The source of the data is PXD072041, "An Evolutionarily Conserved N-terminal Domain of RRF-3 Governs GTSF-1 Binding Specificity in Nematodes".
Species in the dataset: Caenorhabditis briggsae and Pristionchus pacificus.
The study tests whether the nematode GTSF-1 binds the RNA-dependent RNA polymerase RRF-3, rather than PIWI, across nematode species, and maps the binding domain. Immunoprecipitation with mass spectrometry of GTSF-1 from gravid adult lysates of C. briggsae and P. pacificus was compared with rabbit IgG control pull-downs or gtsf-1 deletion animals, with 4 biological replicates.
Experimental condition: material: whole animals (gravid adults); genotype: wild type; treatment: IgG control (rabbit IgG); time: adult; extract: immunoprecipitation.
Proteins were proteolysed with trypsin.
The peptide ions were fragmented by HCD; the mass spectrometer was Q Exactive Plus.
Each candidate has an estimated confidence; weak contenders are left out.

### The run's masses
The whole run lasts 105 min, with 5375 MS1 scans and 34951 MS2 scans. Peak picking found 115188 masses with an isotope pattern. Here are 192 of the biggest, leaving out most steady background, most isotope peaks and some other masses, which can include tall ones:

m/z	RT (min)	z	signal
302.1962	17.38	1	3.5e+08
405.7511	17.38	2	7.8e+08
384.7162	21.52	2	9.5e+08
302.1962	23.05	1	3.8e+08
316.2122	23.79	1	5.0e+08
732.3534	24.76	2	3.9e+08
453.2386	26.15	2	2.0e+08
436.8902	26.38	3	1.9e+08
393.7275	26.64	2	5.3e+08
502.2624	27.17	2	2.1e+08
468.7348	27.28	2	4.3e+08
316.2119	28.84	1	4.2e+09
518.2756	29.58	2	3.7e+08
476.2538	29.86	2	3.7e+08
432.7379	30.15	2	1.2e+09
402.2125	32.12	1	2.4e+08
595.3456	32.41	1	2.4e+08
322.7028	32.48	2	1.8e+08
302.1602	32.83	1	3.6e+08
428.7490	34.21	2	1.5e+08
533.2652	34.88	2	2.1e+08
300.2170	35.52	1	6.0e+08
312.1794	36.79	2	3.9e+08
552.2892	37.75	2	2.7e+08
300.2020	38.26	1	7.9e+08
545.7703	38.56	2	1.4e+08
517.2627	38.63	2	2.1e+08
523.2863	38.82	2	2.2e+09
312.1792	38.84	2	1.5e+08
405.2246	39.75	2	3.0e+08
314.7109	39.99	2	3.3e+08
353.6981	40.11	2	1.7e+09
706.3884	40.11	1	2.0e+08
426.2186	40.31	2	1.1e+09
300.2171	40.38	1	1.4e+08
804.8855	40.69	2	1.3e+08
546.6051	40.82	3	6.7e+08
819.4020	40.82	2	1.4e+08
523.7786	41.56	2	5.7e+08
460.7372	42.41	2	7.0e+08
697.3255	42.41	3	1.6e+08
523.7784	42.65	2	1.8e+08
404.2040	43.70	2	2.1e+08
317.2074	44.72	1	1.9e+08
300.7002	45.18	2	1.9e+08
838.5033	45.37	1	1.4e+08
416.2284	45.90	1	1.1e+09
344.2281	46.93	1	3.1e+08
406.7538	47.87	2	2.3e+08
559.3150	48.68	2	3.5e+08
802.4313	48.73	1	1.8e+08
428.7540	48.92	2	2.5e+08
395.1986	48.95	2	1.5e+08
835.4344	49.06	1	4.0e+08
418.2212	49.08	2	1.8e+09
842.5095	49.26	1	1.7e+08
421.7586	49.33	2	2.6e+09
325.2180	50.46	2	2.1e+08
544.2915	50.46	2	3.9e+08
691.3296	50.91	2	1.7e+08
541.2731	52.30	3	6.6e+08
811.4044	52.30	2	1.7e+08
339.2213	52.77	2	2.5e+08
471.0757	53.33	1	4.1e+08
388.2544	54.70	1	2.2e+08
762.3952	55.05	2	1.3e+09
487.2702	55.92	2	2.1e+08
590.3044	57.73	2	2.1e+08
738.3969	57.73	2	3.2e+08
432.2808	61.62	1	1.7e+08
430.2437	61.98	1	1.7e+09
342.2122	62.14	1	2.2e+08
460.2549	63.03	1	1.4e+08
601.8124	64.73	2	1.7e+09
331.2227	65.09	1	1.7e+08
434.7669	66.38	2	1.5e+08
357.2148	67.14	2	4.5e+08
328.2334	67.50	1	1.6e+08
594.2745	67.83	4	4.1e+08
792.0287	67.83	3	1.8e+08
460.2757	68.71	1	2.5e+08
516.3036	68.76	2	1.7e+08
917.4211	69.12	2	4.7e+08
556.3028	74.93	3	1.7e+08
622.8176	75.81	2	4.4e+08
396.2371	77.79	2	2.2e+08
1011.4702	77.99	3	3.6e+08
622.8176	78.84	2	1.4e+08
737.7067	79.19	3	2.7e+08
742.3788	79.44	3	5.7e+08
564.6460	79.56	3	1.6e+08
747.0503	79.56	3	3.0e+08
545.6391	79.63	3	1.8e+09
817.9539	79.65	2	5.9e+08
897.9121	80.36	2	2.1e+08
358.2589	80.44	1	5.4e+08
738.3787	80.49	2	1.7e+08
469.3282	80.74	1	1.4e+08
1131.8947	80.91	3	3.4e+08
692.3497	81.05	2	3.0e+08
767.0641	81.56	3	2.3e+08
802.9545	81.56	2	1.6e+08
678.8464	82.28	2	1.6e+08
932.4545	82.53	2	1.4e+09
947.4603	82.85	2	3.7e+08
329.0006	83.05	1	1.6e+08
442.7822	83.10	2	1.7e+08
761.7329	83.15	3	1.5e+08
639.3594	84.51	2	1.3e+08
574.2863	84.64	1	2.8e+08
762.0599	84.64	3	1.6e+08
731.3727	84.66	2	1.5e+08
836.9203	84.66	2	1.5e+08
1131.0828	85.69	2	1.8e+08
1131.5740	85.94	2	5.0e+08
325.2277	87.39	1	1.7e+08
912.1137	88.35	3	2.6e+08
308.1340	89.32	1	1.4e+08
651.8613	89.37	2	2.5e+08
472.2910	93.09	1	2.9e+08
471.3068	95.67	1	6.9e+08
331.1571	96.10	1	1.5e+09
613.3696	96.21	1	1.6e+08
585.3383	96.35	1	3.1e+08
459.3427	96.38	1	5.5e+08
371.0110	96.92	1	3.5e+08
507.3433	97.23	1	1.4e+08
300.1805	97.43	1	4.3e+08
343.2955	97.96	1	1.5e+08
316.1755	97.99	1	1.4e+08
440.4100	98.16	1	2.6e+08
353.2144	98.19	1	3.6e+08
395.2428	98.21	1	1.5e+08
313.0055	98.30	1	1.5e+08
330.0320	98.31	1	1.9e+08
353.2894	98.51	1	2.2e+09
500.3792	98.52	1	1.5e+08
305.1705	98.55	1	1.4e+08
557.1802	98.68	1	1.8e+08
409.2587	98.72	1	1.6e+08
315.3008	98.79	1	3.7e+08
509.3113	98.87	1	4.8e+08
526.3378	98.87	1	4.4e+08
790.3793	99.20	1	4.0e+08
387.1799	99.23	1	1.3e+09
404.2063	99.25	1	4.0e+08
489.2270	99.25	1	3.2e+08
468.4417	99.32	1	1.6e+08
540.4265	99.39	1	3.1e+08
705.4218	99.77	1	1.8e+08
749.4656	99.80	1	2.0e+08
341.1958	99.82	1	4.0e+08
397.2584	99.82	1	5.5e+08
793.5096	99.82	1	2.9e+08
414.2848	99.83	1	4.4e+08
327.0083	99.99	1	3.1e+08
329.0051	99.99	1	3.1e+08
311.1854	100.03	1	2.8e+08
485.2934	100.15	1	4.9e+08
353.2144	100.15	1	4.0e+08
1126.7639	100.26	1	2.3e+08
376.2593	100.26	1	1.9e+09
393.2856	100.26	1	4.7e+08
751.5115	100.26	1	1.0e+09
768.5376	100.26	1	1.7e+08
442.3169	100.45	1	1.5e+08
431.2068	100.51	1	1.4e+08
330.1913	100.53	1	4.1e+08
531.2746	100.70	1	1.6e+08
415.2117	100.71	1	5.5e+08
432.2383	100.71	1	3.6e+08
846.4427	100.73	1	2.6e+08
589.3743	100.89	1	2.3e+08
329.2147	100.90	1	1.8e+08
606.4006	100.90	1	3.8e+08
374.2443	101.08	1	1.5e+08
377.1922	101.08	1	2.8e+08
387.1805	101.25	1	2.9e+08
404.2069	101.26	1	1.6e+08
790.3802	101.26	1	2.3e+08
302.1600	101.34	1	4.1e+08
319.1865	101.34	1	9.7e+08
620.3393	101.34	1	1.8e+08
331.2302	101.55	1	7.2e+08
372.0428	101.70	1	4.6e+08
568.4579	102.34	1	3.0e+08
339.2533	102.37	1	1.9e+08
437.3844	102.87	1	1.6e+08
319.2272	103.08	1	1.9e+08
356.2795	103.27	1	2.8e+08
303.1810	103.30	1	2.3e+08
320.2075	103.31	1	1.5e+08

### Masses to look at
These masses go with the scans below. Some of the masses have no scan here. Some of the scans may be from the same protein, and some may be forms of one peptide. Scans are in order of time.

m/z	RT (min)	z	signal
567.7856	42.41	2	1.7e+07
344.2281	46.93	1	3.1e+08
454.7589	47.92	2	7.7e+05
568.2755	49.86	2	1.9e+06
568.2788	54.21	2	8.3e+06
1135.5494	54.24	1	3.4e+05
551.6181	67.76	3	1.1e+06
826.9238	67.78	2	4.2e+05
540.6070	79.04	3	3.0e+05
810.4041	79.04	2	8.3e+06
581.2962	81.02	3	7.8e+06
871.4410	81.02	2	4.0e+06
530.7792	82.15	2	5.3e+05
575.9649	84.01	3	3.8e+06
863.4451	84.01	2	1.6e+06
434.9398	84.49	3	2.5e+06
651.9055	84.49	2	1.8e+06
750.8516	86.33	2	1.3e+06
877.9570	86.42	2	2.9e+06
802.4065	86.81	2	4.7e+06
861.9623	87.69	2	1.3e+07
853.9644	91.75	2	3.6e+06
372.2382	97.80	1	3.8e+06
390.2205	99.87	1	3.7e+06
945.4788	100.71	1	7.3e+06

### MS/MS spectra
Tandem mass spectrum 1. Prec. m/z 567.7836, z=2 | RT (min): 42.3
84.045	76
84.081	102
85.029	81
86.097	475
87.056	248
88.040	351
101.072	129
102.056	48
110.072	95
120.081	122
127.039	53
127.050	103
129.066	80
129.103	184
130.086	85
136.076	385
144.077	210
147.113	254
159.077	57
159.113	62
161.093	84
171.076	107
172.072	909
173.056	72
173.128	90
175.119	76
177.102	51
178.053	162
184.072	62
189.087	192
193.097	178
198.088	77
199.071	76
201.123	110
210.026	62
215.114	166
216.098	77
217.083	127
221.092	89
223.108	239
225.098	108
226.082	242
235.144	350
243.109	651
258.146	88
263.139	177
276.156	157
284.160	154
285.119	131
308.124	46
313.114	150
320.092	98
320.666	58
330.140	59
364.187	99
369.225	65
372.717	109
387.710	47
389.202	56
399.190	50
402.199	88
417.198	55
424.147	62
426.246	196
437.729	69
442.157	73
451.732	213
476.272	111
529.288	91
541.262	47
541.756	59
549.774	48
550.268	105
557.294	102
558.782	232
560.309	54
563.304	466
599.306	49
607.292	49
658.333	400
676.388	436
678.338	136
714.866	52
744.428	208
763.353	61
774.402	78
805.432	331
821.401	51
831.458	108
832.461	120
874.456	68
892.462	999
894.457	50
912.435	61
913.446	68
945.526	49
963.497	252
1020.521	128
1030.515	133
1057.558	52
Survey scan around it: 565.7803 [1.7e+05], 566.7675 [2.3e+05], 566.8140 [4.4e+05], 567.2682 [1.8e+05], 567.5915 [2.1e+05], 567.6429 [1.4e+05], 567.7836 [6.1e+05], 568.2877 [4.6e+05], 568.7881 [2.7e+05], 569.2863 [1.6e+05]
Ions assigned: 147.113 is y1 +K; 276.156 is y2 +E; 476.272 is y4 +SI; 563.304 is y5 +S; 676.388 is y6 +I; 805.432 is y7 +E; 892.462 is y8 +S; 963.497 is y9 +A; 1020.521 is y10 +G; 172.072 is b2 +NG; 243.109 is b3 +A; 330.140 is b4 +S; 129.103 is y1-H2O; 130.086 is y1-NH3; 258.146 is y2-H2O; 874.456 is y8-H2O; 437.729 is y8-H2O++; 225.098 is b3-H2O; 226.082 is b3-NH3; 313.114 is b4-NH3; 442.157 is b5-NH3; 87.056 is a1; 144.077 is a2; 215.114 is a3; 558.782 is precursor-H2O++; 101.072 is internal GA-CO; 129.066 is internal GA; 159.077 is internal AS; 173.128 is internal IS-CO; 189.087 is internal SE-CO; 198.088 is internal GAS-H2O; 199.071 is internal SE-H2O; 201.123 is internal IS; 216.098 is internal GAS; 217.083 is internal SE; 417.198 is internal SEIS; 84.045 is immonium E-H2O; 84.081 is immonium K-NH3; 86.097 is immonium L/I; 102.056 is immonium E
Candidate sequences: {"NGASEISSIEK": 0.90}
Source protein: Uncharacterized protein (WBGene00277695, A0A2A6BJQ7, Pristionchus pacificus)

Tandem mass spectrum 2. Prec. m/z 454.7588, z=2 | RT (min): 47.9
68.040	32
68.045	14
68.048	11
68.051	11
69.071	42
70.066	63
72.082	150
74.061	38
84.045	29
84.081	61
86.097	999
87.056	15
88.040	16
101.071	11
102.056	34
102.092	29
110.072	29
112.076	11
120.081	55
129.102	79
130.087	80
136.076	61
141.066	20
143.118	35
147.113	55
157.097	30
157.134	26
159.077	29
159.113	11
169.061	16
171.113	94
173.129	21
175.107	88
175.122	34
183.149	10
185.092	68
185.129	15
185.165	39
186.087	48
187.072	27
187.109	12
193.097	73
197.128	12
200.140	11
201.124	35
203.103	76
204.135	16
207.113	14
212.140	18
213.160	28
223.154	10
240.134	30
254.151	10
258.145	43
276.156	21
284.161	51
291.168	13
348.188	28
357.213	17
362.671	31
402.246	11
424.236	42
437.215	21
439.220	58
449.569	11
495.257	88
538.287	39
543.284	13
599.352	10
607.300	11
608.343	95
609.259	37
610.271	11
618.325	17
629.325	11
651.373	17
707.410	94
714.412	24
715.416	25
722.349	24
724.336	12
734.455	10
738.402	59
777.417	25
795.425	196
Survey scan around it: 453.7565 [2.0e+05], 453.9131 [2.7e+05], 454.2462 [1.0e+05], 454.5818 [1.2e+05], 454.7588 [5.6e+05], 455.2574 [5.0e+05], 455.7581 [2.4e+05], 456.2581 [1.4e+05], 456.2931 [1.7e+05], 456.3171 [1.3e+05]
Ions assigned: 147.113 is y1 +K; 276.156 is y2 +E; 439.220 is y3 +Y; 538.287 is y4 +V; 651.373 is y5 +L; 738.402 is y6 +S; 795.425 is y7 +G; 171.113 is b2 +IG; 258.145 is b3 +S; 129.102 is y1-H2O; 130.087 is y1-NH3; 777.417 is y7-H2O; 240.134 is b3-H2O; 143.118 is a2; 173.129 is internal SL-CO; 185.165 is internal LV-CO; 201.124 is internal SL; 213.160 is internal LV; 357.213 is internal GSLV; 72.082 is immonium V; 84.045 is immonium E-H2O; 84.081 is immonium K-NH3; 86.097 is immonium L/I; 102.056 is immonium E; 136.076 is immonium Y
Candidate sequences: {"IGSLVYEK": 0.99}
Source protein: Uncharacterized protein (WBGene00277695, A0A2A6BJQ7, Pristionchus pacificus)

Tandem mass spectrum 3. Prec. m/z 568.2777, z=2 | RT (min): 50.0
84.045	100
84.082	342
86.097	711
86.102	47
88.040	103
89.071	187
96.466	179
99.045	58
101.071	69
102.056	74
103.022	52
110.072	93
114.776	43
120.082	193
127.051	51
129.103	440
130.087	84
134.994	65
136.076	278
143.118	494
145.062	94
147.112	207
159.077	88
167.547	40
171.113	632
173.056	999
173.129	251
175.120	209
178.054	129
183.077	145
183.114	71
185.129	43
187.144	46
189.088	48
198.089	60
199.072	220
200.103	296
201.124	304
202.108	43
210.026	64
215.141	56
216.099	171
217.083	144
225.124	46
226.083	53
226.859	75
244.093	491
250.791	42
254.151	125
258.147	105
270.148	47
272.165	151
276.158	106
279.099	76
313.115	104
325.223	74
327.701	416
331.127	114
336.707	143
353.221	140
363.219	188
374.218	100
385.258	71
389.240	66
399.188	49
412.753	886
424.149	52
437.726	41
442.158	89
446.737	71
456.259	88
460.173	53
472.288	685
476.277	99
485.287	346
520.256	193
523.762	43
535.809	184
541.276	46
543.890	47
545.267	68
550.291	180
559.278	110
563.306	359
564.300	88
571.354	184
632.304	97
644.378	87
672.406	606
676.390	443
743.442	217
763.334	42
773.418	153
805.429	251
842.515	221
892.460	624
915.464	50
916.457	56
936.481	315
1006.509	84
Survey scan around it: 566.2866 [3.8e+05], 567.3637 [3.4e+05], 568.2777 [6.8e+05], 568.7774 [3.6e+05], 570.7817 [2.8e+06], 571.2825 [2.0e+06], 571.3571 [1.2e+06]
Relative to scan 1, this peptide measures about 0.99 Da heavier. Recurring here: that scan's y1, y2, y4, y5, y6, y7 and y8. Shifted by that mass: scan 1's b2 to 173.056, b3 to 244.093, b4 to 331.127.
Ions assigned: 147.112 is y1 +K; 276.158 is y2 +E; 389.240 is y3 +I; 476.277 is y4 +S; 563.306 is y5 +S; 676.390 is y6 +I; 805.429 is y7 +E; 892.460 is y8 +S; 446.737 is y8++; 173.056 is b2 +N(deam)G; 244.093 is b3 +A; 331.127 is b4 +S; 460.173 is b5 +E; 129.103 is y1-H2O; 130.087 is y1-NH3; 258.147 is y2-H2O; 437.726 is y8-H2O++; 226.083 is b3-H2O; 313.115 is b4-H2O; 442.158 is b5-H2O; 88.040 is a1; 145.062 is a2; 216.099 is a3; 559.278 is precursor-H2O++; 84.045 is immonium E-H2O; 84.082 is immonium K-NH3; 86.097 is immonium L/I; 102.056 is immonium E
Candidate sequences: {"N(deam)GASEISSIEK": 0.99}
Source protein: Uncharacterized protein (WBGene00277695, A0A2A6BJQ7, Pristionchus pacificus)

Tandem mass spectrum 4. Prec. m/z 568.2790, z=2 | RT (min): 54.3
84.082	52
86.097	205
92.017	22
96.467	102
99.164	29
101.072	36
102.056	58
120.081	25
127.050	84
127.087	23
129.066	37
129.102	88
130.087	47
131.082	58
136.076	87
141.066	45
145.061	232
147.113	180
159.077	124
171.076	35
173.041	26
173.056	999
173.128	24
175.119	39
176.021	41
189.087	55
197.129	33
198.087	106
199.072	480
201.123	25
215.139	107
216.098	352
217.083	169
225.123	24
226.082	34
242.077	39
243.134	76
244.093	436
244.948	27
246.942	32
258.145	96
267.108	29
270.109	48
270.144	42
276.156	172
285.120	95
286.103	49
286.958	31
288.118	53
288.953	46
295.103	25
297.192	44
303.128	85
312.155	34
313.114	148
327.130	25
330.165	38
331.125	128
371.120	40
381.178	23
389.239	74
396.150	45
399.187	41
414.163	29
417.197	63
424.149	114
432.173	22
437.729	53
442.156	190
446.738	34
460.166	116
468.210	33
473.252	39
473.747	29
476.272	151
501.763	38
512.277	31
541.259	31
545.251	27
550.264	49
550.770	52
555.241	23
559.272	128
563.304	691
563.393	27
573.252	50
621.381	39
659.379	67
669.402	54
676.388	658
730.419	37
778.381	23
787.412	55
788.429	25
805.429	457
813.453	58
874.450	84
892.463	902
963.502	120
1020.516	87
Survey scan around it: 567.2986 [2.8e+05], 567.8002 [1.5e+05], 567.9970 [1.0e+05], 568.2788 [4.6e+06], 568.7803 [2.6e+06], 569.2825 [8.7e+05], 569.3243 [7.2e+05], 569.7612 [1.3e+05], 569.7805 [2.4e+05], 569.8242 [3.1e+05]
Same precursor as scan 3, but 4 min later. Recurring here: scan 3's y2, y3, y4, y5, y6, y7, y8 and y8++.
Ions assigned: 147.113 is y1 +K; 276.156 is y2 +E; 389.239 is y3 +I; 476.272 is y4 +S; 563.304 is y5 +S; 676.388 is y6 +I; 805.429 is y7 +E; 892.463 is y8 +S; 446.738 is y8++; 963.502 is y9 +A; 1020.516 is y10 +G; 173.056 is b2 +N(deam)G; 244.093 is b3 +A; 331.125 is b4 +S; 460.166 is b5 +E; 573.252 is b6 +I; 129.102 is y1-H2O; 130.087 is y1-NH3; 258.145 is y2-H2O; 874.450 is y8-H2O; 437.729 is y8-H2O++; 473.252 is y9-H2O++; 501.763 is y10-H2O++; 226.082 is b3-H2O; 313.114 is b4-H2O; 442.156 is b5-H2O; 555.241 is b6-H2O; 145.061 is a2; 216.098 is a3; 303.128 is a4; 432.173 is a5; 559.272 is precursor-H2O++; 101.072 is internal GA-CO; 129.066 is internal GA; 131.082 is internal AS-CO; 141.066 is internal AS-H2O; 159.077 is internal AS; 173.128 is internal IS-CO; 189.087 is internal SE-CO; 199.072 is internal SE-H2O; 201.123 is internal IS; 215.139 is internal EI-CO; 217.083 is internal SE; 225.123 is internal EI-H2O; 243.134 is internal EI; 270.109 is internal ASE-H2O; 288.118 is internal ASE; 312.155 is internal SEI-H2O; 330.165 is internal SEI; 417.197 is internal SEIS; 84.082 is immonium K-NH3; 86.097 is immonium L/I; 102.056 is immonium E
Candidate sequences: {"N(deam)GASEISSIEK": 0.99}
Source protein: Uncharacterized protein (WBGene00277695, A0A2A6BJQ7, Pristionchus pacificus)

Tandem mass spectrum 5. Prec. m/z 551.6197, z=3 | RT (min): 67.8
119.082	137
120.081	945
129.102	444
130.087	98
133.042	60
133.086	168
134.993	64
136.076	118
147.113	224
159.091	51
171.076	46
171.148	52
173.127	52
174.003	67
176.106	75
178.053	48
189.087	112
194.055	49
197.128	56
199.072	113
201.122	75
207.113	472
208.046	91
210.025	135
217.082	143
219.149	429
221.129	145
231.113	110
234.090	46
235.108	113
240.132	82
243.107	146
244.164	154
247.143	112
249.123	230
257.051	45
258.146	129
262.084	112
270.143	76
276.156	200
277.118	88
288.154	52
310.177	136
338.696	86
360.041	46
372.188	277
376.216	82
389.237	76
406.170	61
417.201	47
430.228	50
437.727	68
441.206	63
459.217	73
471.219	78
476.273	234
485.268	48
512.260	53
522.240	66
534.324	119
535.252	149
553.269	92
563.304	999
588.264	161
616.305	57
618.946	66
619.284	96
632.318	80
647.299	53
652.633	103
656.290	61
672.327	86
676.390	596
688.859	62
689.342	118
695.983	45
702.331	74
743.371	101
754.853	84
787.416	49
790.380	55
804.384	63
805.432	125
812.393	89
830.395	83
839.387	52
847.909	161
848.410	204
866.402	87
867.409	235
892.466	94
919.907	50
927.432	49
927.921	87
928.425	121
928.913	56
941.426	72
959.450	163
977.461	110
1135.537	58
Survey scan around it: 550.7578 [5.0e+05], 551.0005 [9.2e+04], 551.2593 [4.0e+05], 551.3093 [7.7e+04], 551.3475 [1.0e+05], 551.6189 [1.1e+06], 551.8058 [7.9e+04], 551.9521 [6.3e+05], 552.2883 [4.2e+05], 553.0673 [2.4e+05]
Relative to scan 4, this peptide measures about 517.29 Da heavier. Recurring here: scan 4's y1, y2, y3, y4, y5, y6, y7 and y8. Shifted by that mass: scan 4's b4 to 848.410 (b8 here), b5 to 977.461 (b9 here).
Ions assigned: 147.113 is y1 +K; 276.156 is y2 +E; 389.237 is y3 +I; 476.273 is y4 +S; 563.304 is y5 +S; 676.390 is y6 +I; 338.696 is y6++; 805.432 is y7 +E; 892.466 is y8 +S; 1135.537 is y11 +N(deam)GA; 632.318 is y12++ +K; 688.859 is y13++ +I; 277.118 is b2 +EF; 848.410 is b8; 977.461 is b9 +E; 689.342 is b13++; 129.102 is y1-H2O; 130.087 is y1-NH3; 258.146 is y2-H2O; 787.416 is y7-H2O; 437.727 is y8-H2O++; 372.188 is b3-H2O; 616.305 is b5-NH3; 672.327 is b6-H2O; 743.371 is b7-H2O; 830.395 is b8-H2O; 959.450 is b9-H2O; 249.123 is a2; 173.127 is internal IS-CO; 189.087 is internal SE-CO; 199.072 is internal SE-H2O; 201.122 is internal IS; 217.082 is internal SE; 270.143 is internal ISS-H2O; 288.154 is internal ISS; 417.201 is internal SEIS; 120.081 is immonium F
Candidate sequences: {"EFIKN(deam)GASEISSIEK": 0.95}
Source protein: Uncharacterized protein (WBGene00277695, A0A2A6BJQ7, Pristionchus pacificus)

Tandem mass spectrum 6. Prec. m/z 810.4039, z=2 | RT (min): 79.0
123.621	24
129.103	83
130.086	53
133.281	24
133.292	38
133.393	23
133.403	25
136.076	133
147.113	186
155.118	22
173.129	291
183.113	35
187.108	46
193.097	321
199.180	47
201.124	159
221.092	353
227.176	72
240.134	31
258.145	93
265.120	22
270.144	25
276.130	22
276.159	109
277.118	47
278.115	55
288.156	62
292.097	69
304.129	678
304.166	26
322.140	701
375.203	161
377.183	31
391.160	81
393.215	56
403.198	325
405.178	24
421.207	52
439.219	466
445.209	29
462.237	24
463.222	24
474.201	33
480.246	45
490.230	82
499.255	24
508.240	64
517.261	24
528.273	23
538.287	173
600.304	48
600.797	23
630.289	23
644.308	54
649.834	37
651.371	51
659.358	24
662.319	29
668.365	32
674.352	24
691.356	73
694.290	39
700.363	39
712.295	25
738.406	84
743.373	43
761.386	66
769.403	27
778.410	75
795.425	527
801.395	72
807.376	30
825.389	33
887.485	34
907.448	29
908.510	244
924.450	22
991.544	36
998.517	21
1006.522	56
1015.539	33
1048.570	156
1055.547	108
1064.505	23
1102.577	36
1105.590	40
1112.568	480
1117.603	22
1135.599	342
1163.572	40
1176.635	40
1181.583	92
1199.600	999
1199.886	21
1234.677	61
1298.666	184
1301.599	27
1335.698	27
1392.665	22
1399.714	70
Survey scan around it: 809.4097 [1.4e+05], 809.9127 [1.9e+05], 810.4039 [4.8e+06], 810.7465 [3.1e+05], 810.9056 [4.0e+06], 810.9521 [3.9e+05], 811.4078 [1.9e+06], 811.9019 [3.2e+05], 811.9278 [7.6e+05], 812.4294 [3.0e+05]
Relative to scan 2, this peptide measures about 711.29 Da heavier. Shared peaks include scan 2's y1, y2, y3, y4, y5, y6 and y7.
Ions assigned: 147.113 is y1 +K; 276.159 is y2 +E; 439.219 is y3 +Y; 538.287 is y4 +V; 651.371 is y5 +L; 738.406 is y6 +S; 795.425 is y7 +G; 908.510 is y8 +I; 1055.547 is y9 +M(ox); 528.273 is y9++; 1112.568 is y10 +G; 1199.600 is y11 +S; 600.304 is y11++; 1298.666 is y12 +V; 649.834 is y12++; 1399.714 is y13 +T; 700.363 is y13++; 221.092 is b2 +GY; 322.140 is b3 +T; 421.207 is b4 +V; 508.240 is b5 +S; 712.295 is b7 +GM(ox); 825.389 is b8 +I; 1181.583 is b12; 129.103 is y1-H2O; 130.086 is y1-NH3; 258.145 is y2-H2O; 991.544 is y9-CH4SO; 1048.570 is y10-CH4SO; 1135.599 is y11-CH4SO; 668.365 is y13-CH4SO++; 691.356 is y13-H2O++; 304.129 is b3-H2O; 403.198 is b4-H2O; 490.230 is b5-H2O; 694.290 is b7-H2O; 761.386 is b8-CH4SO; 807.376 is b8-H2O; 1064.505 is b11-H2O; 1163.572 is b12-H2O; 193.097 is a2; 393.215 is a4; 480.246 is a5; 778.410 is precursor-CH4SO++; 801.395 is precursor-H2O++; 173.129 is internal TV-CO; 183.113 is internal TV-H2O; 187.108 is internal VS; 201.124 is internal TV; 265.120 is internal YT; 270.144 is internal TVS-H2O; 288.156 is internal TVS; 292.097 is internal SGM(ox); 405.178 is internal SGM(ox)I; 136.076 is immonium Y
Candidate sequences: {"GYTVSGM(ox)IGSLVYEK": 0.99}
Source protein: Uncharacterized protein (WBGene00277695, A0A2A6BJQ7, Pristionchus pacificus)

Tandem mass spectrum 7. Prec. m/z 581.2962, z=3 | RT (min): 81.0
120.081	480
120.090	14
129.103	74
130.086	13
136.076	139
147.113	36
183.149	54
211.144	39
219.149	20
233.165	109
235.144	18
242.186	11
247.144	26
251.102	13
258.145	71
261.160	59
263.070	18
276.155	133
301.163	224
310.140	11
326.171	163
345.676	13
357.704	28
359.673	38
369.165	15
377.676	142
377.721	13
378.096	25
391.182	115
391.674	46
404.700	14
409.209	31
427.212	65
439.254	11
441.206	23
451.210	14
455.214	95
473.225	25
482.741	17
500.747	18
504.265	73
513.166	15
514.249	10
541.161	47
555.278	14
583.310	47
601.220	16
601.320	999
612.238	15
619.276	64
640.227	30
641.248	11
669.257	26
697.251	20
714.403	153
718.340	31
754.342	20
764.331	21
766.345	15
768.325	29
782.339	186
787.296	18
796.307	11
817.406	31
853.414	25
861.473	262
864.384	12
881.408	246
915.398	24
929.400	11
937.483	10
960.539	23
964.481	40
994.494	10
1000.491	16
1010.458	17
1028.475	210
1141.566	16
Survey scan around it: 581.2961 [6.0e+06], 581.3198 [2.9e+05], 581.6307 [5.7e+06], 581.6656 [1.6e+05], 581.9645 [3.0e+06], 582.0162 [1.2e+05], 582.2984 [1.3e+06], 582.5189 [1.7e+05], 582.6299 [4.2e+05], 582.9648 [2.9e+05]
Ions assigned: 147.113 is y1 +K; 276.155 is y2 +E; 391.182 is y3 +D; 504.265 is y4 +L; 601.320 is y5 +P; 301.163 is y5++; 714.403 is y6 +L; 357.704 is y6++; 861.473 is y7 +F; 960.539 is y8 +V; 242.186 is b2 +IK; 619.276 is b5 +DM(ox)D; 310.140 is b5++; 782.339 is b6 +Y; 391.674 is b6++; 881.408 is b7 +V; 441.206 is b7++; 1028.475 is b8 +F; 1141.566 is b9 +L; 129.103 is y1-H2O; 130.086 is y1-NH3; 258.145 is y2-H2O; 583.310 is y5-H2O; 555.278 is b5-CH4SO; 718.340 is b6-CH4SO; 764.331 is b6-H2O; 817.406 is b7-CH4SO; 864.384 is b7-NH3; 964.481 is b8-CH4SO; 1010.458 is b8-H2O; 754.342 is a6; 853.414 is a7; 183.149 is internal LP-CO; 211.144 is internal LP; 219.149 is internal VF-CO; 233.165 is internal FL-CO; 247.144 is internal VF; 261.160 is internal FL; 263.070 is internal DM(ox); 326.171 is internal PLD; 378.096 is internal DM(ox)D; 439.254 is internal LPLD; 455.214 is internal PLDE; 541.161 is internal DM(ox)DY; 120.081 is immonium F; 136.076 is immonium Y
Candidate sequences: {"IKDM(ox)DYVFLPLDEK": 0.99}
Source protein: Uncharacterized protein (WBGene00277695, A0A2A6BJQ7, Pristionchus pacificus)

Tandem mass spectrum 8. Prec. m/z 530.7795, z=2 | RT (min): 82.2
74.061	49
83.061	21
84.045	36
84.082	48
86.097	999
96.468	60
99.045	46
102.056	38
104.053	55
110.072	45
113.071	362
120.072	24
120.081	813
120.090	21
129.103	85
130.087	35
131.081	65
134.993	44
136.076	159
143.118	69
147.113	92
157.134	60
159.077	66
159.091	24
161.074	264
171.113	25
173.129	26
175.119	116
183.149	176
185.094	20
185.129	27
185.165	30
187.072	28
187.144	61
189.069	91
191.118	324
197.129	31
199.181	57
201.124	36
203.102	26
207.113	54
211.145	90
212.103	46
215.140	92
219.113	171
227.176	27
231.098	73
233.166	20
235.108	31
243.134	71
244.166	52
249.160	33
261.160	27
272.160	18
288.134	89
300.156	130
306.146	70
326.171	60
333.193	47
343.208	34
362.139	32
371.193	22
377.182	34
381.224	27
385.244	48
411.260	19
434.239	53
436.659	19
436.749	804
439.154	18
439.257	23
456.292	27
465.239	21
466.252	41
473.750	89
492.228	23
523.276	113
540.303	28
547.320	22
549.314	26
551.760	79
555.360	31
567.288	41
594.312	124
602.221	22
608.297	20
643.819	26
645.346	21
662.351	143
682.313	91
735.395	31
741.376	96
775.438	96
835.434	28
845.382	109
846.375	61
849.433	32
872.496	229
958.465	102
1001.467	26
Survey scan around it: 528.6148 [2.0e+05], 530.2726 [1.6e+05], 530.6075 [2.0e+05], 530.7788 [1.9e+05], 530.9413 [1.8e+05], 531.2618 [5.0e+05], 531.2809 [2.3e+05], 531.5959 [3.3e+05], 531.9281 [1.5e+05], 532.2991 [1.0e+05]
Ions assigned: 147.113 is y1 +K; 333.193 is y2 +W; 434.239 is y3 +T; 547.320 is y4 +I; 662.351 is y5 +D; 775.438 is y6 +L; 872.496 is y7 +P; 436.749 is y7++; 189.069 is b2 +GM; 129.103 is y1-H2O; 130.087 is y1-NH3; 161.074 is a2; 326.171 is internal PLD; 439.257 is internal PLDI; 540.303 is internal PLDIT; 74.061 is immonium T; 84.082 is immonium K-NH3; 86.097 is immonium L/I; 104.053 is immonium M; 159.091 is immonium W
Candidate sequences: {"GMPLDITWK": 0.99}
Source protein: Uncharacterized protein (WBGene00277695, A0A2A6BJQ7, Pristionchus pacificus)

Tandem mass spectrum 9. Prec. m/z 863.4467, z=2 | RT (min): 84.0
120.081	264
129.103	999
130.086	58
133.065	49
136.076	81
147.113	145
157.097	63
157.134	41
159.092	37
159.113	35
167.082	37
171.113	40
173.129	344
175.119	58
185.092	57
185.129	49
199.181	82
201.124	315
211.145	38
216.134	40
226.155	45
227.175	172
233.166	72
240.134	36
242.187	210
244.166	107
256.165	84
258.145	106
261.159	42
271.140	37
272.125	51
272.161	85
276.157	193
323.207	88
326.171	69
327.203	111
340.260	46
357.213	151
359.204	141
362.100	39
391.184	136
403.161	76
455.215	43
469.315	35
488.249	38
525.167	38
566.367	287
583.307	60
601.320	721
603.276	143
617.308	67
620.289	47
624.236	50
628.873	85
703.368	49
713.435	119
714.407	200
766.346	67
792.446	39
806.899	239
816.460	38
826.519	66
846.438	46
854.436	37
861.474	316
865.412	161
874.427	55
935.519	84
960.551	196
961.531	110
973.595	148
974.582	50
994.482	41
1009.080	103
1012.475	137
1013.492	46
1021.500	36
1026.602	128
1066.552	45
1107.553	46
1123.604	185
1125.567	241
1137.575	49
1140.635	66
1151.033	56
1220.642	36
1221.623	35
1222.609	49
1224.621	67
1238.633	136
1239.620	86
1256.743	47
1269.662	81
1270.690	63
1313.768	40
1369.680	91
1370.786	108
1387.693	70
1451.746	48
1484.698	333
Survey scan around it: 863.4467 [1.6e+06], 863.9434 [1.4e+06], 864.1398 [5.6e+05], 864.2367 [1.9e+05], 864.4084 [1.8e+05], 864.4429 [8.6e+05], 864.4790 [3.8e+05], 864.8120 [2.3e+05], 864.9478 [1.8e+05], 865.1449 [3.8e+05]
Compared with scan 7, this peptide measures about 15.99 Da lighter. The peaks in common include that scan's b2, y1, y2, y3, y5, y6, y7 and y8. Shifted by that mass: that scan's b5 to 603.276, b6 to 766.346, b7 to 865.412, b8 to 1012.475, b9 to 1125.567.
Ions assigned: 147.113 is y1 +K; 276.157 is y2 +E; 391.184 is y3 +D; 601.320 is y5 +PL; 714.407 is y6 +L; 861.474 is y7 +F; 960.551 is y8 +V; 1123.604 is y9 +Y; 1238.633 is y10 +D; 1369.680 is y11 +M; 1484.698 is y12 +D; 806.899 is y13++ +K; 242.187 is b2 +IK; 357.213 is b3 +D; 488.249 is b4 +M; 603.276 is b5 +D; 766.346 is b6 +Y; 865.412 is b7 +V; 1012.475 is b8 +F; 1125.567 is b9 +L; 1222.609 is b10 +P; 129.103 is y1-H2O; 130.086 is y1-NH3; 258.145 is y2-H2O; 583.307 is y5-H2O; 994.482 is b8-H2O; 1107.553 is b9-H2O; 854.436 is precursor-H2O++; 211.145 is internal LP; 233.166 is internal FL-CO; 261.159 is internal FL; 326.171 is internal PLD; 362.100 is internal DMD; 455.215 is internal PLDE; 525.167 is internal DMDY; 120.081 is immonium F; 136.076 is immonium Y
Candidate sequences: {"IKDMDYVFLPLDEK": 0.99}
Source protein: Uncharacterized protein (WBGene00277695, A0A2A6BJQ7, Pristionchus pacificus)

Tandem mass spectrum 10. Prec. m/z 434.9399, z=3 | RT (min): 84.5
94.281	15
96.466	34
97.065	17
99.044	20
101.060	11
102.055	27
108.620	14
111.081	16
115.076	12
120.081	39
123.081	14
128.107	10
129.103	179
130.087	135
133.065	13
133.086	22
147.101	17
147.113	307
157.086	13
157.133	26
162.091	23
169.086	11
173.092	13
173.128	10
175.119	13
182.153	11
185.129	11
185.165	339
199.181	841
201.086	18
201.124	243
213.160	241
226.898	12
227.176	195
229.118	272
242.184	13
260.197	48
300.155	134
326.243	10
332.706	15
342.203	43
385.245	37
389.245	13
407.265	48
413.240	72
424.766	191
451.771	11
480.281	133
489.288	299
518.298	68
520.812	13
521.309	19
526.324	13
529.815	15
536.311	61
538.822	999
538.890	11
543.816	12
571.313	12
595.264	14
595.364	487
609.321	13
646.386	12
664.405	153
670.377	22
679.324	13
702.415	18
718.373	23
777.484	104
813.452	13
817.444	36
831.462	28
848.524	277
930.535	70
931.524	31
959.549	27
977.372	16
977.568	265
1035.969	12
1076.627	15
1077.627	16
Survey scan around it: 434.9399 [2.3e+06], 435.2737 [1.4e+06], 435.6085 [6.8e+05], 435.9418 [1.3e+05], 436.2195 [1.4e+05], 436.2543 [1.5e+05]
Ions assigned: 147.113 is y1 +K; 260.197 is y2 +I; 407.265 is y3 +F; 536.311 is y4 +E; 664.405 is y5 +K; 332.706 is y5++; 777.484 is y6 +I; 389.245 is y6++; 848.524 is y7 +A; 424.766 is y7++; 977.568 is y8 +E; 489.288 is y8++; 1076.627 is y9 +V; 538.822 is y9++; 595.364 is y10++ +I; 227.176 is b2 +II; 326.243 is b3 +V; 526.324 is b5 +EA; 129.103 is y1-H2O; 130.087 is y1-NH3; 242.184 is y2-H2O; 518.298 is y4-H2O; 646.386 is y5-H2O; 959.549 is y8-H2O; 480.281 is y8-H2O++; 529.815 is y9-H2O++; 199.181 is a2; 157.133 is internal AI-CO; 173.092 is internal EA-CO; 185.129 is internal AI; 185.165 is internal IV-CO; 201.086 is internal EA; 201.124 is internal VE-CO; 213.160 is internal IV; 229.118 is internal VE; 300.155 is internal VEA; 342.203 is internal IVE; 413.240 is internal IVEA; 102.055 is immonium E; 120.081 is immonium F; 1077.627 is y9 isotope
Candidate sequences: {"IIVEAIKEFIK": 0.99}
Source protein: Uncharacterized protein (WBGene00277695, A0A2A6BJQ7, Pristionchus pacificus)

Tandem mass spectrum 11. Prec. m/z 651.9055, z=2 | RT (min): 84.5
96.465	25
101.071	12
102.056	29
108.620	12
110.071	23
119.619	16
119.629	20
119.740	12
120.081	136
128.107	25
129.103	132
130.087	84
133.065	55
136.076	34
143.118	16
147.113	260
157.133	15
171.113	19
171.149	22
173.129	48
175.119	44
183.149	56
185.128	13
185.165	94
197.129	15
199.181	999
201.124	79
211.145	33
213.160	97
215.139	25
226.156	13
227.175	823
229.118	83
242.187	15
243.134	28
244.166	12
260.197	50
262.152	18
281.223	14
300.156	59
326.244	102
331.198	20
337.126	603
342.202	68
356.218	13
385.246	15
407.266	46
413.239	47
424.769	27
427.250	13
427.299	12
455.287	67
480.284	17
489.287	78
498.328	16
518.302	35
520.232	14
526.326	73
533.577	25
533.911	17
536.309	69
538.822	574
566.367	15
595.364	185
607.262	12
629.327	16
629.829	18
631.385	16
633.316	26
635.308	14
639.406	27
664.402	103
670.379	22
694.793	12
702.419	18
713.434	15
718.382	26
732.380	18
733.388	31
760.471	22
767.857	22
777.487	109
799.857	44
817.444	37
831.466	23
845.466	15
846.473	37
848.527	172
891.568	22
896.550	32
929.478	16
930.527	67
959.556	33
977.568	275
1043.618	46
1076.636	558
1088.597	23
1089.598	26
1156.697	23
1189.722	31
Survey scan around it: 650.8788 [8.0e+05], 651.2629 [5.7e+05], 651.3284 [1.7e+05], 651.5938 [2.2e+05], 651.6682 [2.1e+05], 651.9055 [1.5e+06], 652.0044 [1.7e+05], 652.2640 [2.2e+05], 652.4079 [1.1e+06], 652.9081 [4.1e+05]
The same neutral mass as scan 10, at another charge and at about the same time. Shared peaks include scan 10's y6, y7, y7++, y8, y8++, y9, y9++ and y10++.
Ions assigned: 147.113 is y1 +K; 260.197 is y2 +I; 407.266 is y3 +F; 536.309 is y4 +E; 664.402 is y5 +K; 777.487 is y6 +I; 848.527 is y7 +A; 424.769 is y7++; 977.568 is y8 +E; 489.287 is y8++; 1076.636 is y9 +V; 538.822 is y9++; 1189.722 is y10 +I; 595.364 is y10++; 227.175 is b2 +II; 326.244 is b3 +V; 455.287 is b4 +E; 526.326 is b5 +A; 639.406 is b6 +I; 896.550 is b8 +KE; 1043.618 is b9 +F; 1156.697 is b10 +I; 129.103 is y1-H2O; 130.087 is y1-NH3; 242.187 is y2-H2O; 518.302 is y4-H2O; 959.556 is y8-H2O; 480.284 is y8-H2O++; 199.181 is a2; 498.328 is a5; 157.133 is internal AI-CO; 185.128 is internal AI; 185.165 is internal IV-CO; 201.124 is internal VE-CO; 213.160 is internal IV; 229.118 is internal VE; 300.156 is internal VEA; 342.202 is internal IVE; 413.239 is internal IVEA; 102.056 is immonium E; 120.081 is immonium F
Candidate sequences: {"IIVEAIKEFIK": 0.99}
Source protein: Uncharacterized protein (WBGene00277695, A0A2A6BJQ7, Pristionchus pacificus)

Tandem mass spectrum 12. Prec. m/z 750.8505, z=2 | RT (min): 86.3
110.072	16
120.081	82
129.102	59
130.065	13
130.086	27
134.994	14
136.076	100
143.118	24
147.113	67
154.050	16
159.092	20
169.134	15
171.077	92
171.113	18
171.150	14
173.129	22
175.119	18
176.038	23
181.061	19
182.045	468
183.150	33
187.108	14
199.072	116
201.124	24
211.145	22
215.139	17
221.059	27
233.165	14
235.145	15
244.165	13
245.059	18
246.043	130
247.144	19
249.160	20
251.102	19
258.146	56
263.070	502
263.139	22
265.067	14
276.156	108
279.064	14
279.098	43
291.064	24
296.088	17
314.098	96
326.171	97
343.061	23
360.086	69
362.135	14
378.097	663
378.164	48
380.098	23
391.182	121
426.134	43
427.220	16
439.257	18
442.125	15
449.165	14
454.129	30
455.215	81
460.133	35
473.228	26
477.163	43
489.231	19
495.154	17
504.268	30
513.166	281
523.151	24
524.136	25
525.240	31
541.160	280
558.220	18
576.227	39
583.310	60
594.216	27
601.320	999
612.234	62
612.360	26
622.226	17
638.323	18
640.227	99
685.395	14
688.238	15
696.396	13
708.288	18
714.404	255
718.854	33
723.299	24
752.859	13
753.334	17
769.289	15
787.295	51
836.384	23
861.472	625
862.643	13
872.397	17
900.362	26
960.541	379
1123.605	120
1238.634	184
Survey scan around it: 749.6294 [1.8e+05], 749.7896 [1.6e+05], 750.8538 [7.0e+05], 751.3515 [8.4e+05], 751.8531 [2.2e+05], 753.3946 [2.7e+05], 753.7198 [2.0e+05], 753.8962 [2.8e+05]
Compared with scan 7, the neutral mass is about 241.18 Da lighter. Shared peaks include that scan's y1, y2, y3, y4, y5, y6, y7 and y8. Shifted by that mass: that scan's b5 to 378.097 (b3 here), b6 to 541.160 (b4 here), b7 to 640.227 (b5 here), b8 to 787.295 (b6 here).
Ions assigned: 147.113 is y1 +K; 276.156 is y2 +E; 391.182 is y3 +D; 504.268 is y4 +L; 601.320 is y5 +P; 714.404 is y6 +L; 861.472 is y7 +F; 960.541 is y8 +V; 1123.605 is y9 +Y; 1238.634 is y10 +D; 263.070 is b2 +DM(ox); 378.097 is b3 +D; 541.160 is b4 +Y; 640.227 is b5 +V; 787.295 is b6 +F; 129.102 is y1-H2O; 130.086 is y1-NH3; 258.146 is y2-H2O; 583.310 is y5-H2O; 696.396 is y6-H2O; 199.072 is b2-CH4SO; 245.059 is b2-H2O; 314.098 is b3-CH4SO; 360.086 is b3-H2O; 477.163 is b4-CH4SO; 523.151 is b4-H2O; 576.227 is b5-CH4SO; 723.299 is b6-CH4SO; 769.289 is b6-H2O; 836.384 is b7-CH4SO; 513.166 is a4; 612.234 is a5; 718.854 is precursor-CH4SO++; 183.150 is internal LP-CO; 211.145 is internal LP; 235.145 is internal YV-CO; 247.144 is internal VF; 251.102 is internal DY-CO; 263.139 is internal YV; 279.098 is internal DY; 326.171 is internal PLD; 378.164 is internal DYV; 426.134 is internal M(ox)DY; 439.257 is internal LPLD; 455.215 is internal PLDE; 120.081 is immonium F; 136.076 is immonium Y
Candidate sequences: {"DM(ox)DYVFLPLDEK": 0.99}
Source protein: Uncharacterized protein (WBGene00277695, A0A2A6BJQ7, Pristionchus pacificus)

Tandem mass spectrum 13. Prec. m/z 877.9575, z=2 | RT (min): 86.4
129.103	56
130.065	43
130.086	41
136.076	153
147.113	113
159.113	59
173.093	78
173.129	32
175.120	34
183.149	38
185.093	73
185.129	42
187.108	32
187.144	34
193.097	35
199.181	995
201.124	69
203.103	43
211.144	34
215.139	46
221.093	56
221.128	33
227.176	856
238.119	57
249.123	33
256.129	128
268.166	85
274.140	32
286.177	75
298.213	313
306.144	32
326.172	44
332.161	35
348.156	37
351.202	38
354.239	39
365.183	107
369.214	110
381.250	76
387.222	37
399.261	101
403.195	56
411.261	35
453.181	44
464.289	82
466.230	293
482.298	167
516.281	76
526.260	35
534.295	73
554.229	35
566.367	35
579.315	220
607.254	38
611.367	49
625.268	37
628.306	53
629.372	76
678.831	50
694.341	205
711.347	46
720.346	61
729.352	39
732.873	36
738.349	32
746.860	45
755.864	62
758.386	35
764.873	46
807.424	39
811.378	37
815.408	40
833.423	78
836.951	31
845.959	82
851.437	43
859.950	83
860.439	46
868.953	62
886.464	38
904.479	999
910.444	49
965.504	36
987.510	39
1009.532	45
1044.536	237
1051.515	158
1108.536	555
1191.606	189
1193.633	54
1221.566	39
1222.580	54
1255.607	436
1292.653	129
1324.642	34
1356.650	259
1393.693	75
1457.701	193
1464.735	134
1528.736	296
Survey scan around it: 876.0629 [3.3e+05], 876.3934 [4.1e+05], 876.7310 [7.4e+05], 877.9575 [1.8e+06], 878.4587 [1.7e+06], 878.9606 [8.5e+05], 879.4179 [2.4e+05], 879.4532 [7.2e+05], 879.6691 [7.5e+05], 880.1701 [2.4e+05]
Ions assigned: 147.113 is y1 +K; 365.183 is y2 +W(diox); 466.230 is y3 +T; 579.315 is y4 +I; 694.341 is y5 +D; 807.424 is y6 +L; 904.479 is y7 +P; 1051.515 is y8 +M(ox); 526.260 is y8++; 1108.536 is y9 +G; 1255.607 is y10 +F; 628.306 is y10++; 1356.650 is y11 +T; 678.831 is y11++; 1457.701 is y12 +T; 729.352 is y12++; 1528.736 is y13 +A; 764.873 is y13++; 227.176 is b2 +II; 298.213 is b3 +A; 399.261 is b4 +T; 851.437 is b8; 129.103 is y1-H2O; 130.086 is y1-NH3; 348.156 is y2-NH3; 886.464 is y7-H2O; 987.510 is y8-CH4SO; 1044.536 is y9-CH4SO; 1191.606 is y10-CH4SO; 1292.653 is y11-CH4SO; 1393.693 is y12-CH4SO; 720.346 is y12-H2O++; 1464.735 is y13-CH4SO; 732.873 is y13-CH4SO++; 755.864 is y13-H2O++; 381.250 is b4-H2O; 482.298 is b5-H2O; 629.372 is b6-H2O; 833.423 is b8-H2O; 199.181 is a2; 845.959 is precursor-CH4SO++; 868.953 is precursor-H2O++; 173.093 is internal AT; 183.149 is internal PL-CO; 185.093 is internal TT-H2O; 185.129 is internal IA; 187.144 is internal IT-CO; 203.103 is internal TT; 211.144 is internal PL; 215.139 is internal IT; 221.128 is internal TF-CO; 249.123 is internal TF; 256.129 is internal ATT-H2O; 268.166 is internal IAT-H2O; 274.140 is internal ATT; 286.177 is internal IAT; 306.144 is internal TFG; 326.172 is internal PLD; 387.222 is internal IATT; 453.181 is internal TFGM(ox)
Candidate sequences: {"IIATTFGM(ox)PLDITW(diox)K": 0.90}
Source protein: Uncharacterized protein (WBGene00277695, A0A2A6BJQ7, Pristionchus pacificus)

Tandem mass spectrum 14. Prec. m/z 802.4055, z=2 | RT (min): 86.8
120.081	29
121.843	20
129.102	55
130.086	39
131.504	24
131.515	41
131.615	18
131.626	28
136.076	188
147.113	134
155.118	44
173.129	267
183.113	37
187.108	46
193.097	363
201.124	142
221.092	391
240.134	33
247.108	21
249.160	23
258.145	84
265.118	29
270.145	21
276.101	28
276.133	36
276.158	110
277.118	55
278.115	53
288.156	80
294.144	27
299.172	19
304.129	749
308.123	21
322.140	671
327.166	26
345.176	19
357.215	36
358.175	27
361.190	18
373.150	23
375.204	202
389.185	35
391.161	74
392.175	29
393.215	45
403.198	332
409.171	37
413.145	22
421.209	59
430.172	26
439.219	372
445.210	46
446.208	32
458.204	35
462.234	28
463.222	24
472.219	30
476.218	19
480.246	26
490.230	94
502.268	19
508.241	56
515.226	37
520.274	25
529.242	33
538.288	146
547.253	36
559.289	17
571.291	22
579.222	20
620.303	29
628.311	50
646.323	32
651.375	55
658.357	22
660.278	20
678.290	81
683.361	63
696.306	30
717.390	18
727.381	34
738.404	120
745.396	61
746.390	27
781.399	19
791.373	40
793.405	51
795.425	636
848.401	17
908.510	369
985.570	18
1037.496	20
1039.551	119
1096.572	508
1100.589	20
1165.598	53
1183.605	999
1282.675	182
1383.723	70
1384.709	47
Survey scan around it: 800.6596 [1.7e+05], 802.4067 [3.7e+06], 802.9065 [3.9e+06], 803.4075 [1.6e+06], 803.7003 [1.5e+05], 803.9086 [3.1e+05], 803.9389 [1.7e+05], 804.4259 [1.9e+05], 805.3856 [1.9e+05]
Relative to scan 6, the neutral mass is about 16.00 Da lighter. Recurring here: scan 6's y1, y2, y3, y4, y5, y6, y7 and y8. Shifted by that mass, divided by the ion's charge: that scan's b7 to 696.306, b12 to 1165.598, y9 to 1039.551, y9++ to 520.274, y10 to 1096.572.
Ions assigned: 147.113 is y1 +K; 276.158 is y2 +E; 439.219 is y3 +Y; 538.288 is y4 +V; 651.375 is y5 +L; 738.404 is y6 +S; 795.425 is y7 +G; 908.510 is y8 +I; 1039.551 is y9 +M; 520.274 is y9++; 1096.572 is y10 +G; 1183.605 is y11 +S; 1282.675 is y12 +V; 1383.723 is y13 +T; 221.092 is b2 +GY; 322.140 is b3 +T; 421.209 is b4 +V; 508.241 is b5 +S; 696.306 is b7 +GM; 1165.598 is b12; 129.102 is y1-H2O; 130.086 is y1-NH3; 258.145 is y2-H2O; 683.361 is y13-H2O++; 304.129 is b3-H2O; 403.198 is b4-H2O; 490.230 is b5-H2O; 547.253 is b6-H2O; 678.290 is b7-H2O; 791.373 is b8-H2O; 848.401 is b9-H2O; 193.097 is a2; 294.144 is a3; 393.215 is a4; 480.246 is a5; 793.405 is precursor-H2O++; 173.129 is internal TV-CO; 183.113 is internal TV-H2O; 187.108 is internal VS; 201.124 is internal TV; 247.108 is internal YT-H2O; 265.118 is internal YT; 270.145 is internal TVS-H2O; 276.101 is internal SGM; 288.156 is internal TVS; 345.176 is internal TVSG; 357.215 is internal GSLV; 389.185 is internal SGMI; 136.076 is immonium Y
Candidate sequences: {"GYTVSGMIGSLVYEK": 0.99}
Source protein: Uncharacterized protein (WBGene00277695, A0A2A6BJQ7, Pristionchus pacificus)

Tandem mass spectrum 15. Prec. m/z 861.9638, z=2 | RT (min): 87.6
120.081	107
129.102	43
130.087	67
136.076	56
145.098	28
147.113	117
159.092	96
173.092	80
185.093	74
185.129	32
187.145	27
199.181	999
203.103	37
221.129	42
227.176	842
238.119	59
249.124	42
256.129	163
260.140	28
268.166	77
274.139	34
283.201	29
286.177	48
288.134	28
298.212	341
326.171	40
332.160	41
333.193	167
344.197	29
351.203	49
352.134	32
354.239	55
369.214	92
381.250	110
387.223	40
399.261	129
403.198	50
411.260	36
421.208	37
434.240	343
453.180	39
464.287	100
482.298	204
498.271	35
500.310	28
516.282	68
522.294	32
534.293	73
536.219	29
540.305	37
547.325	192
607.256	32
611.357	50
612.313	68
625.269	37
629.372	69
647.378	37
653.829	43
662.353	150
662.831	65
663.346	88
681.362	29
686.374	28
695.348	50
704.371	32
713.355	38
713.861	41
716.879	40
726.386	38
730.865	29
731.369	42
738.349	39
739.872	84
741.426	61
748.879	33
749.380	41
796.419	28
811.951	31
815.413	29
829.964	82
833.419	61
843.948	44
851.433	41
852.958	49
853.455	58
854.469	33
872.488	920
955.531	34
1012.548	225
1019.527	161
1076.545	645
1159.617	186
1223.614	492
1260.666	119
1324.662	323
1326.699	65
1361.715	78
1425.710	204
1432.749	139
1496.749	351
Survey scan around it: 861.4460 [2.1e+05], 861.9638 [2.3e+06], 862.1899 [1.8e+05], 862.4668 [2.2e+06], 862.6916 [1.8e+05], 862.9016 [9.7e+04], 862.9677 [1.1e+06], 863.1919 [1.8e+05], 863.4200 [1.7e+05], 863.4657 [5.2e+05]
Relative to scan 13, the neutral mass is about 31.99 Da lighter. Recurring here: scan 13's b2, b3, b4, b8 and y1. Shifted by that mass: scan 13's y2 to 333.193, y3 to 434.240, y4 to 547.325, y5 to 662.353, y7 to 872.488.
Ions assigned: 147.113 is y1 +K; 333.193 is y2 +W; 434.240 is y3 +T; 547.325 is y4 +I; 662.353 is y5 +D; 872.488 is y7 +PL; 1019.527 is y8 +M(ox); 1076.545 is y9 +G; 1223.614 is y10 +F; 612.313 is y10++; 1324.662 is y11 +T; 662.831 is y11++; 1425.710 is y12 +T; 713.355 is y12++; 1496.749 is y13 +A; 748.879 is y13++; 227.176 is b2 +II; 298.212 is b3 +A; 399.261 is b4 +T; 500.310 is b5 +T; 647.378 is b6 +F; 851.433 is b8 +GM(ox); 129.102 is y1-H2O; 130.087 is y1-NH3; 955.531 is y8-CH4SO; 1012.548 is y9-CH4SO; 1159.617 is y10-CH4SO; 1260.666 is y11-CH4SO; 653.829 is y11-H2O++; 1361.715 is y12-CH4SO; 681.362 is y12-CH4SO++; 1432.749 is y13-CH4SO; 716.879 is y13-CH4SO++; 739.872 is y13-H2O++; 796.419 is y14-H2O++; 381.250 is b4-H2O; 482.298 is b5-H2O; 629.372 is b6-H2O; 833.419 is b8-H2O; 199.181 is a2; 829.964 is precursor-CH4SO++; 852.958 is precursor-H2O++; 853.455 is precursor-NH3++; 145.098 is internal AT-CO; 173.092 is internal AT; 185.093 is internal TT-H2O; 185.129 is internal IA; 203.103 is internal TT; 221.129 is internal TF-CO; 249.124 is internal TF; 256.129 is internal ATT-H2O; 260.140 is internal TW-CO; 268.166 is internal IAT-H2O; 274.139 is internal ATT; 286.177 is internal IAT; 288.134 is internal TW; 326.171 is internal PLD; 352.134 is internal FGM(ox); 387.223 is internal IATT; 421.208 is internal ATTF; 453.180 is internal TFGM(ox); 540.305 is internal PLDIT; 726.386 is internal PLDITW; 120.081 is immonium F; 159.092 is immonium W; 713.861 is y12++ isotope; 749.380 is y13++ isotope
Candidate sequences: {"IIATTFGM(ox)PLDITWK": 0.99}
Source protein: Uncharacterized protein (WBGene00277695, A0A2A6BJQ7, Pristionchus pacificus)

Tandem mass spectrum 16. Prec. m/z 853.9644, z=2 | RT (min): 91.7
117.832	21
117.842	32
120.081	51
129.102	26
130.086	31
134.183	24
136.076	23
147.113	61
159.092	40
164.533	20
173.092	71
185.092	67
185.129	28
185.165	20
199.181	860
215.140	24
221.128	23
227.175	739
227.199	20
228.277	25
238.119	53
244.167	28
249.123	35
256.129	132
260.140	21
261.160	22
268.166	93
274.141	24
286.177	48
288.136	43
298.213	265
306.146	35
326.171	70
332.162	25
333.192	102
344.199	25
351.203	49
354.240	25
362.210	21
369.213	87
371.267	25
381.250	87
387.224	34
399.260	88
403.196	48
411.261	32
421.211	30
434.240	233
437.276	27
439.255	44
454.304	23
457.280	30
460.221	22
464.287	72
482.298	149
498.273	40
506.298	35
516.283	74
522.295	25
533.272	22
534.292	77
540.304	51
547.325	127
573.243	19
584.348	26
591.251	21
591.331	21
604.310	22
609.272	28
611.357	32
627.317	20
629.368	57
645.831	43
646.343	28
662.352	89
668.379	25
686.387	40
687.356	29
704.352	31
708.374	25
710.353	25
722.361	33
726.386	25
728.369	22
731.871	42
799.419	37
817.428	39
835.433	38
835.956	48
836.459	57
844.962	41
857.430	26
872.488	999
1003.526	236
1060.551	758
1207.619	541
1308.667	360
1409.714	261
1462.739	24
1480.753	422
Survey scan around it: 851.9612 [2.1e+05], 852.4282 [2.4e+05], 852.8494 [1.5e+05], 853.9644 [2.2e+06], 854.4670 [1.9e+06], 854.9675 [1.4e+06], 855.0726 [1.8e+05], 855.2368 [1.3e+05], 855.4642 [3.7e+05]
Relative to scan 15, the neutral mass is about 16.00 Da lighter. Recurring here: that scan's b3, b4, y1, y2, y3, y4, y5 and y7. Shifted by that mass, divided by the ion's charge: scan 15's b8 to 835.433, y8 to 1003.526, y9 to 1060.551, y10 to 1207.619, y10++ to 604.310.
Ions assigned: 147.113 is y1 +K; 333.192 is y2 +W; 434.240 is y3 +T; 547.325 is y4 +I; 662.352 is y5 +D; 872.488 is y7 +PL; 1003.526 is y8 +M; 1060.551 is y9 +G; 1207.619 is y10 +F; 604.310 is y10++; 1308.667 is y11 +T; 1409.714 is y12 +T; 1480.753 is y13 +A; 227.175 is b2 +II; 298.213 is b3 +A; 399.260 is b4 +T; 835.433 is b8; 129.102 is y1-H2O; 130.086 is y1-NH3; 645.831 is y11-H2O++; 1462.739 is y13-H2O; 731.871 is y13-H2O++; 381.250 is b4-H2O; 482.298 is b5-H2O; 629.368 is b6-H2O; 686.387 is b7-H2O; 817.428 is b8-H2O; 199.181 is a2; 371.267 is a4; 844.962 is precursor-H2O++; 173.092 is internal AT; 185.129 is internal IA; 215.140 is internal IT; 221.128 is internal TF-CO; 249.123 is internal TF; 256.129 is internal ATT-H2O; 260.140 is internal TW-CO; 268.166 is internal IAT-H2O; 274.141 is internal ATT; 286.177 is internal IAT; 288.136 is internal TW; 306.146 is internal TFG; 326.171 is internal PLD; 387.224 is internal IATT; 421.211 is internal ATTF; 439.255 is internal PLDI; 540.304 is internal PLDIT; 726.386 is internal PLDITW; 120.081 is immonium F; 159.092 is immonium W
Candidate sequences: {"IIATTFGMPLDITWK": 0.99}
Source protein: Uncharacterized protein (WBGene00277695, A0A2A6BJQ7, Pristionchus pacificus)

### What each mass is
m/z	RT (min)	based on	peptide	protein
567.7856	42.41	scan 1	NGASEISSIEK	Uncharacterized protein (A0A2A6BJQ7)
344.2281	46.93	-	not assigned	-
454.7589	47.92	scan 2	IGSLVYEK	Uncharacterized protein (A0A2A6BJQ7)
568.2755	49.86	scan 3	N(deam)GASEISSIEK	Uncharacterized protein (A0A2A6BJQ7)
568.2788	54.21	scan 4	N(deam)GASEISSIEK	Uncharacterized protein (A0A2A6BJQ7)
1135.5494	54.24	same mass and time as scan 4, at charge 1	N(deam)GASEISSIEK	Uncharacterized protein (A0A2A6BJQ7)
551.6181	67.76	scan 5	EFIKN(deam)GASEISSIEK	Uncharacterized protein (A0A2A6BJQ7)
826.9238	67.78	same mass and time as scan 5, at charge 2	EFIKN(deam)GASEISSIEK	Uncharacterized protein (A0A2A6BJQ7)
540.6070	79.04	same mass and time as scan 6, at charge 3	GYTVSGM(ox)IGSLVYEK	Uncharacterized protein (A0A2A6BJQ7)
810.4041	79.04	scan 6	GYTVSGM(ox)IGSLVYEK	Uncharacterized protein (A0A2A6BJQ7)
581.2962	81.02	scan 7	IKDM(ox)DYVFLPLDEK	Uncharacterized protein (A0A2A6BJQ7)
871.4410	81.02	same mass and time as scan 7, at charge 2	IKDM(ox)DYVFLPLDEK	Uncharacterized protein (A0A2A6BJQ7)
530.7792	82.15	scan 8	GMPLDITWK	Uncharacterized protein (A0A2A6BJQ7)
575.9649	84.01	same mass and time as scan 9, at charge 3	IKDMDYVFLPLDEK	Uncharacterized protein (A0A2A6BJQ7)
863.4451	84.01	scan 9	IKDMDYVFLPLDEK	Uncharacterized protein (A0A2A6BJQ7)
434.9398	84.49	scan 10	IIVEAIKEFIK	Uncharacterized protein (A0A2A6BJQ7)
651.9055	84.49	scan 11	IIVEAIKEFIK	Uncharacterized protein (A0A2A6BJQ7)
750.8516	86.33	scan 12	DM(ox)DYVFLPLDEK	Uncharacterized protein (A0A2A6BJQ7)
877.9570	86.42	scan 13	IIATTFGM(ox)PLDITW(diox)K	Uncharacterized protein (A0A2A6BJQ7)
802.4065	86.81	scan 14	GYTVSGMIGSLVYEK	Uncharacterized protein (A0A2A6BJQ7)
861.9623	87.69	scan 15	IIATTFGM(ox)PLDITWK	Uncharacterized protein (A0A2A6BJQ7)
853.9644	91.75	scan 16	IIATTFGMPLDITWK	Uncharacterized protein (A0A2A6BJQ7)
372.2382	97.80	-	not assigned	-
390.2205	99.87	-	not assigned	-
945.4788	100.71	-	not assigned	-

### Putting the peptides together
- Scans 1, 2, 3, 4, 5, 6, 7, 8, 9, 10, 11, 12, 13, 14, 15 and 16: 9 peptides of Uncharacterized protein (WBGene00277695, A0A2A6BJQ7, Pristionchus pacificus). These scans cover residues 808-843, 848-862 and 865-879 of its 1660 residues.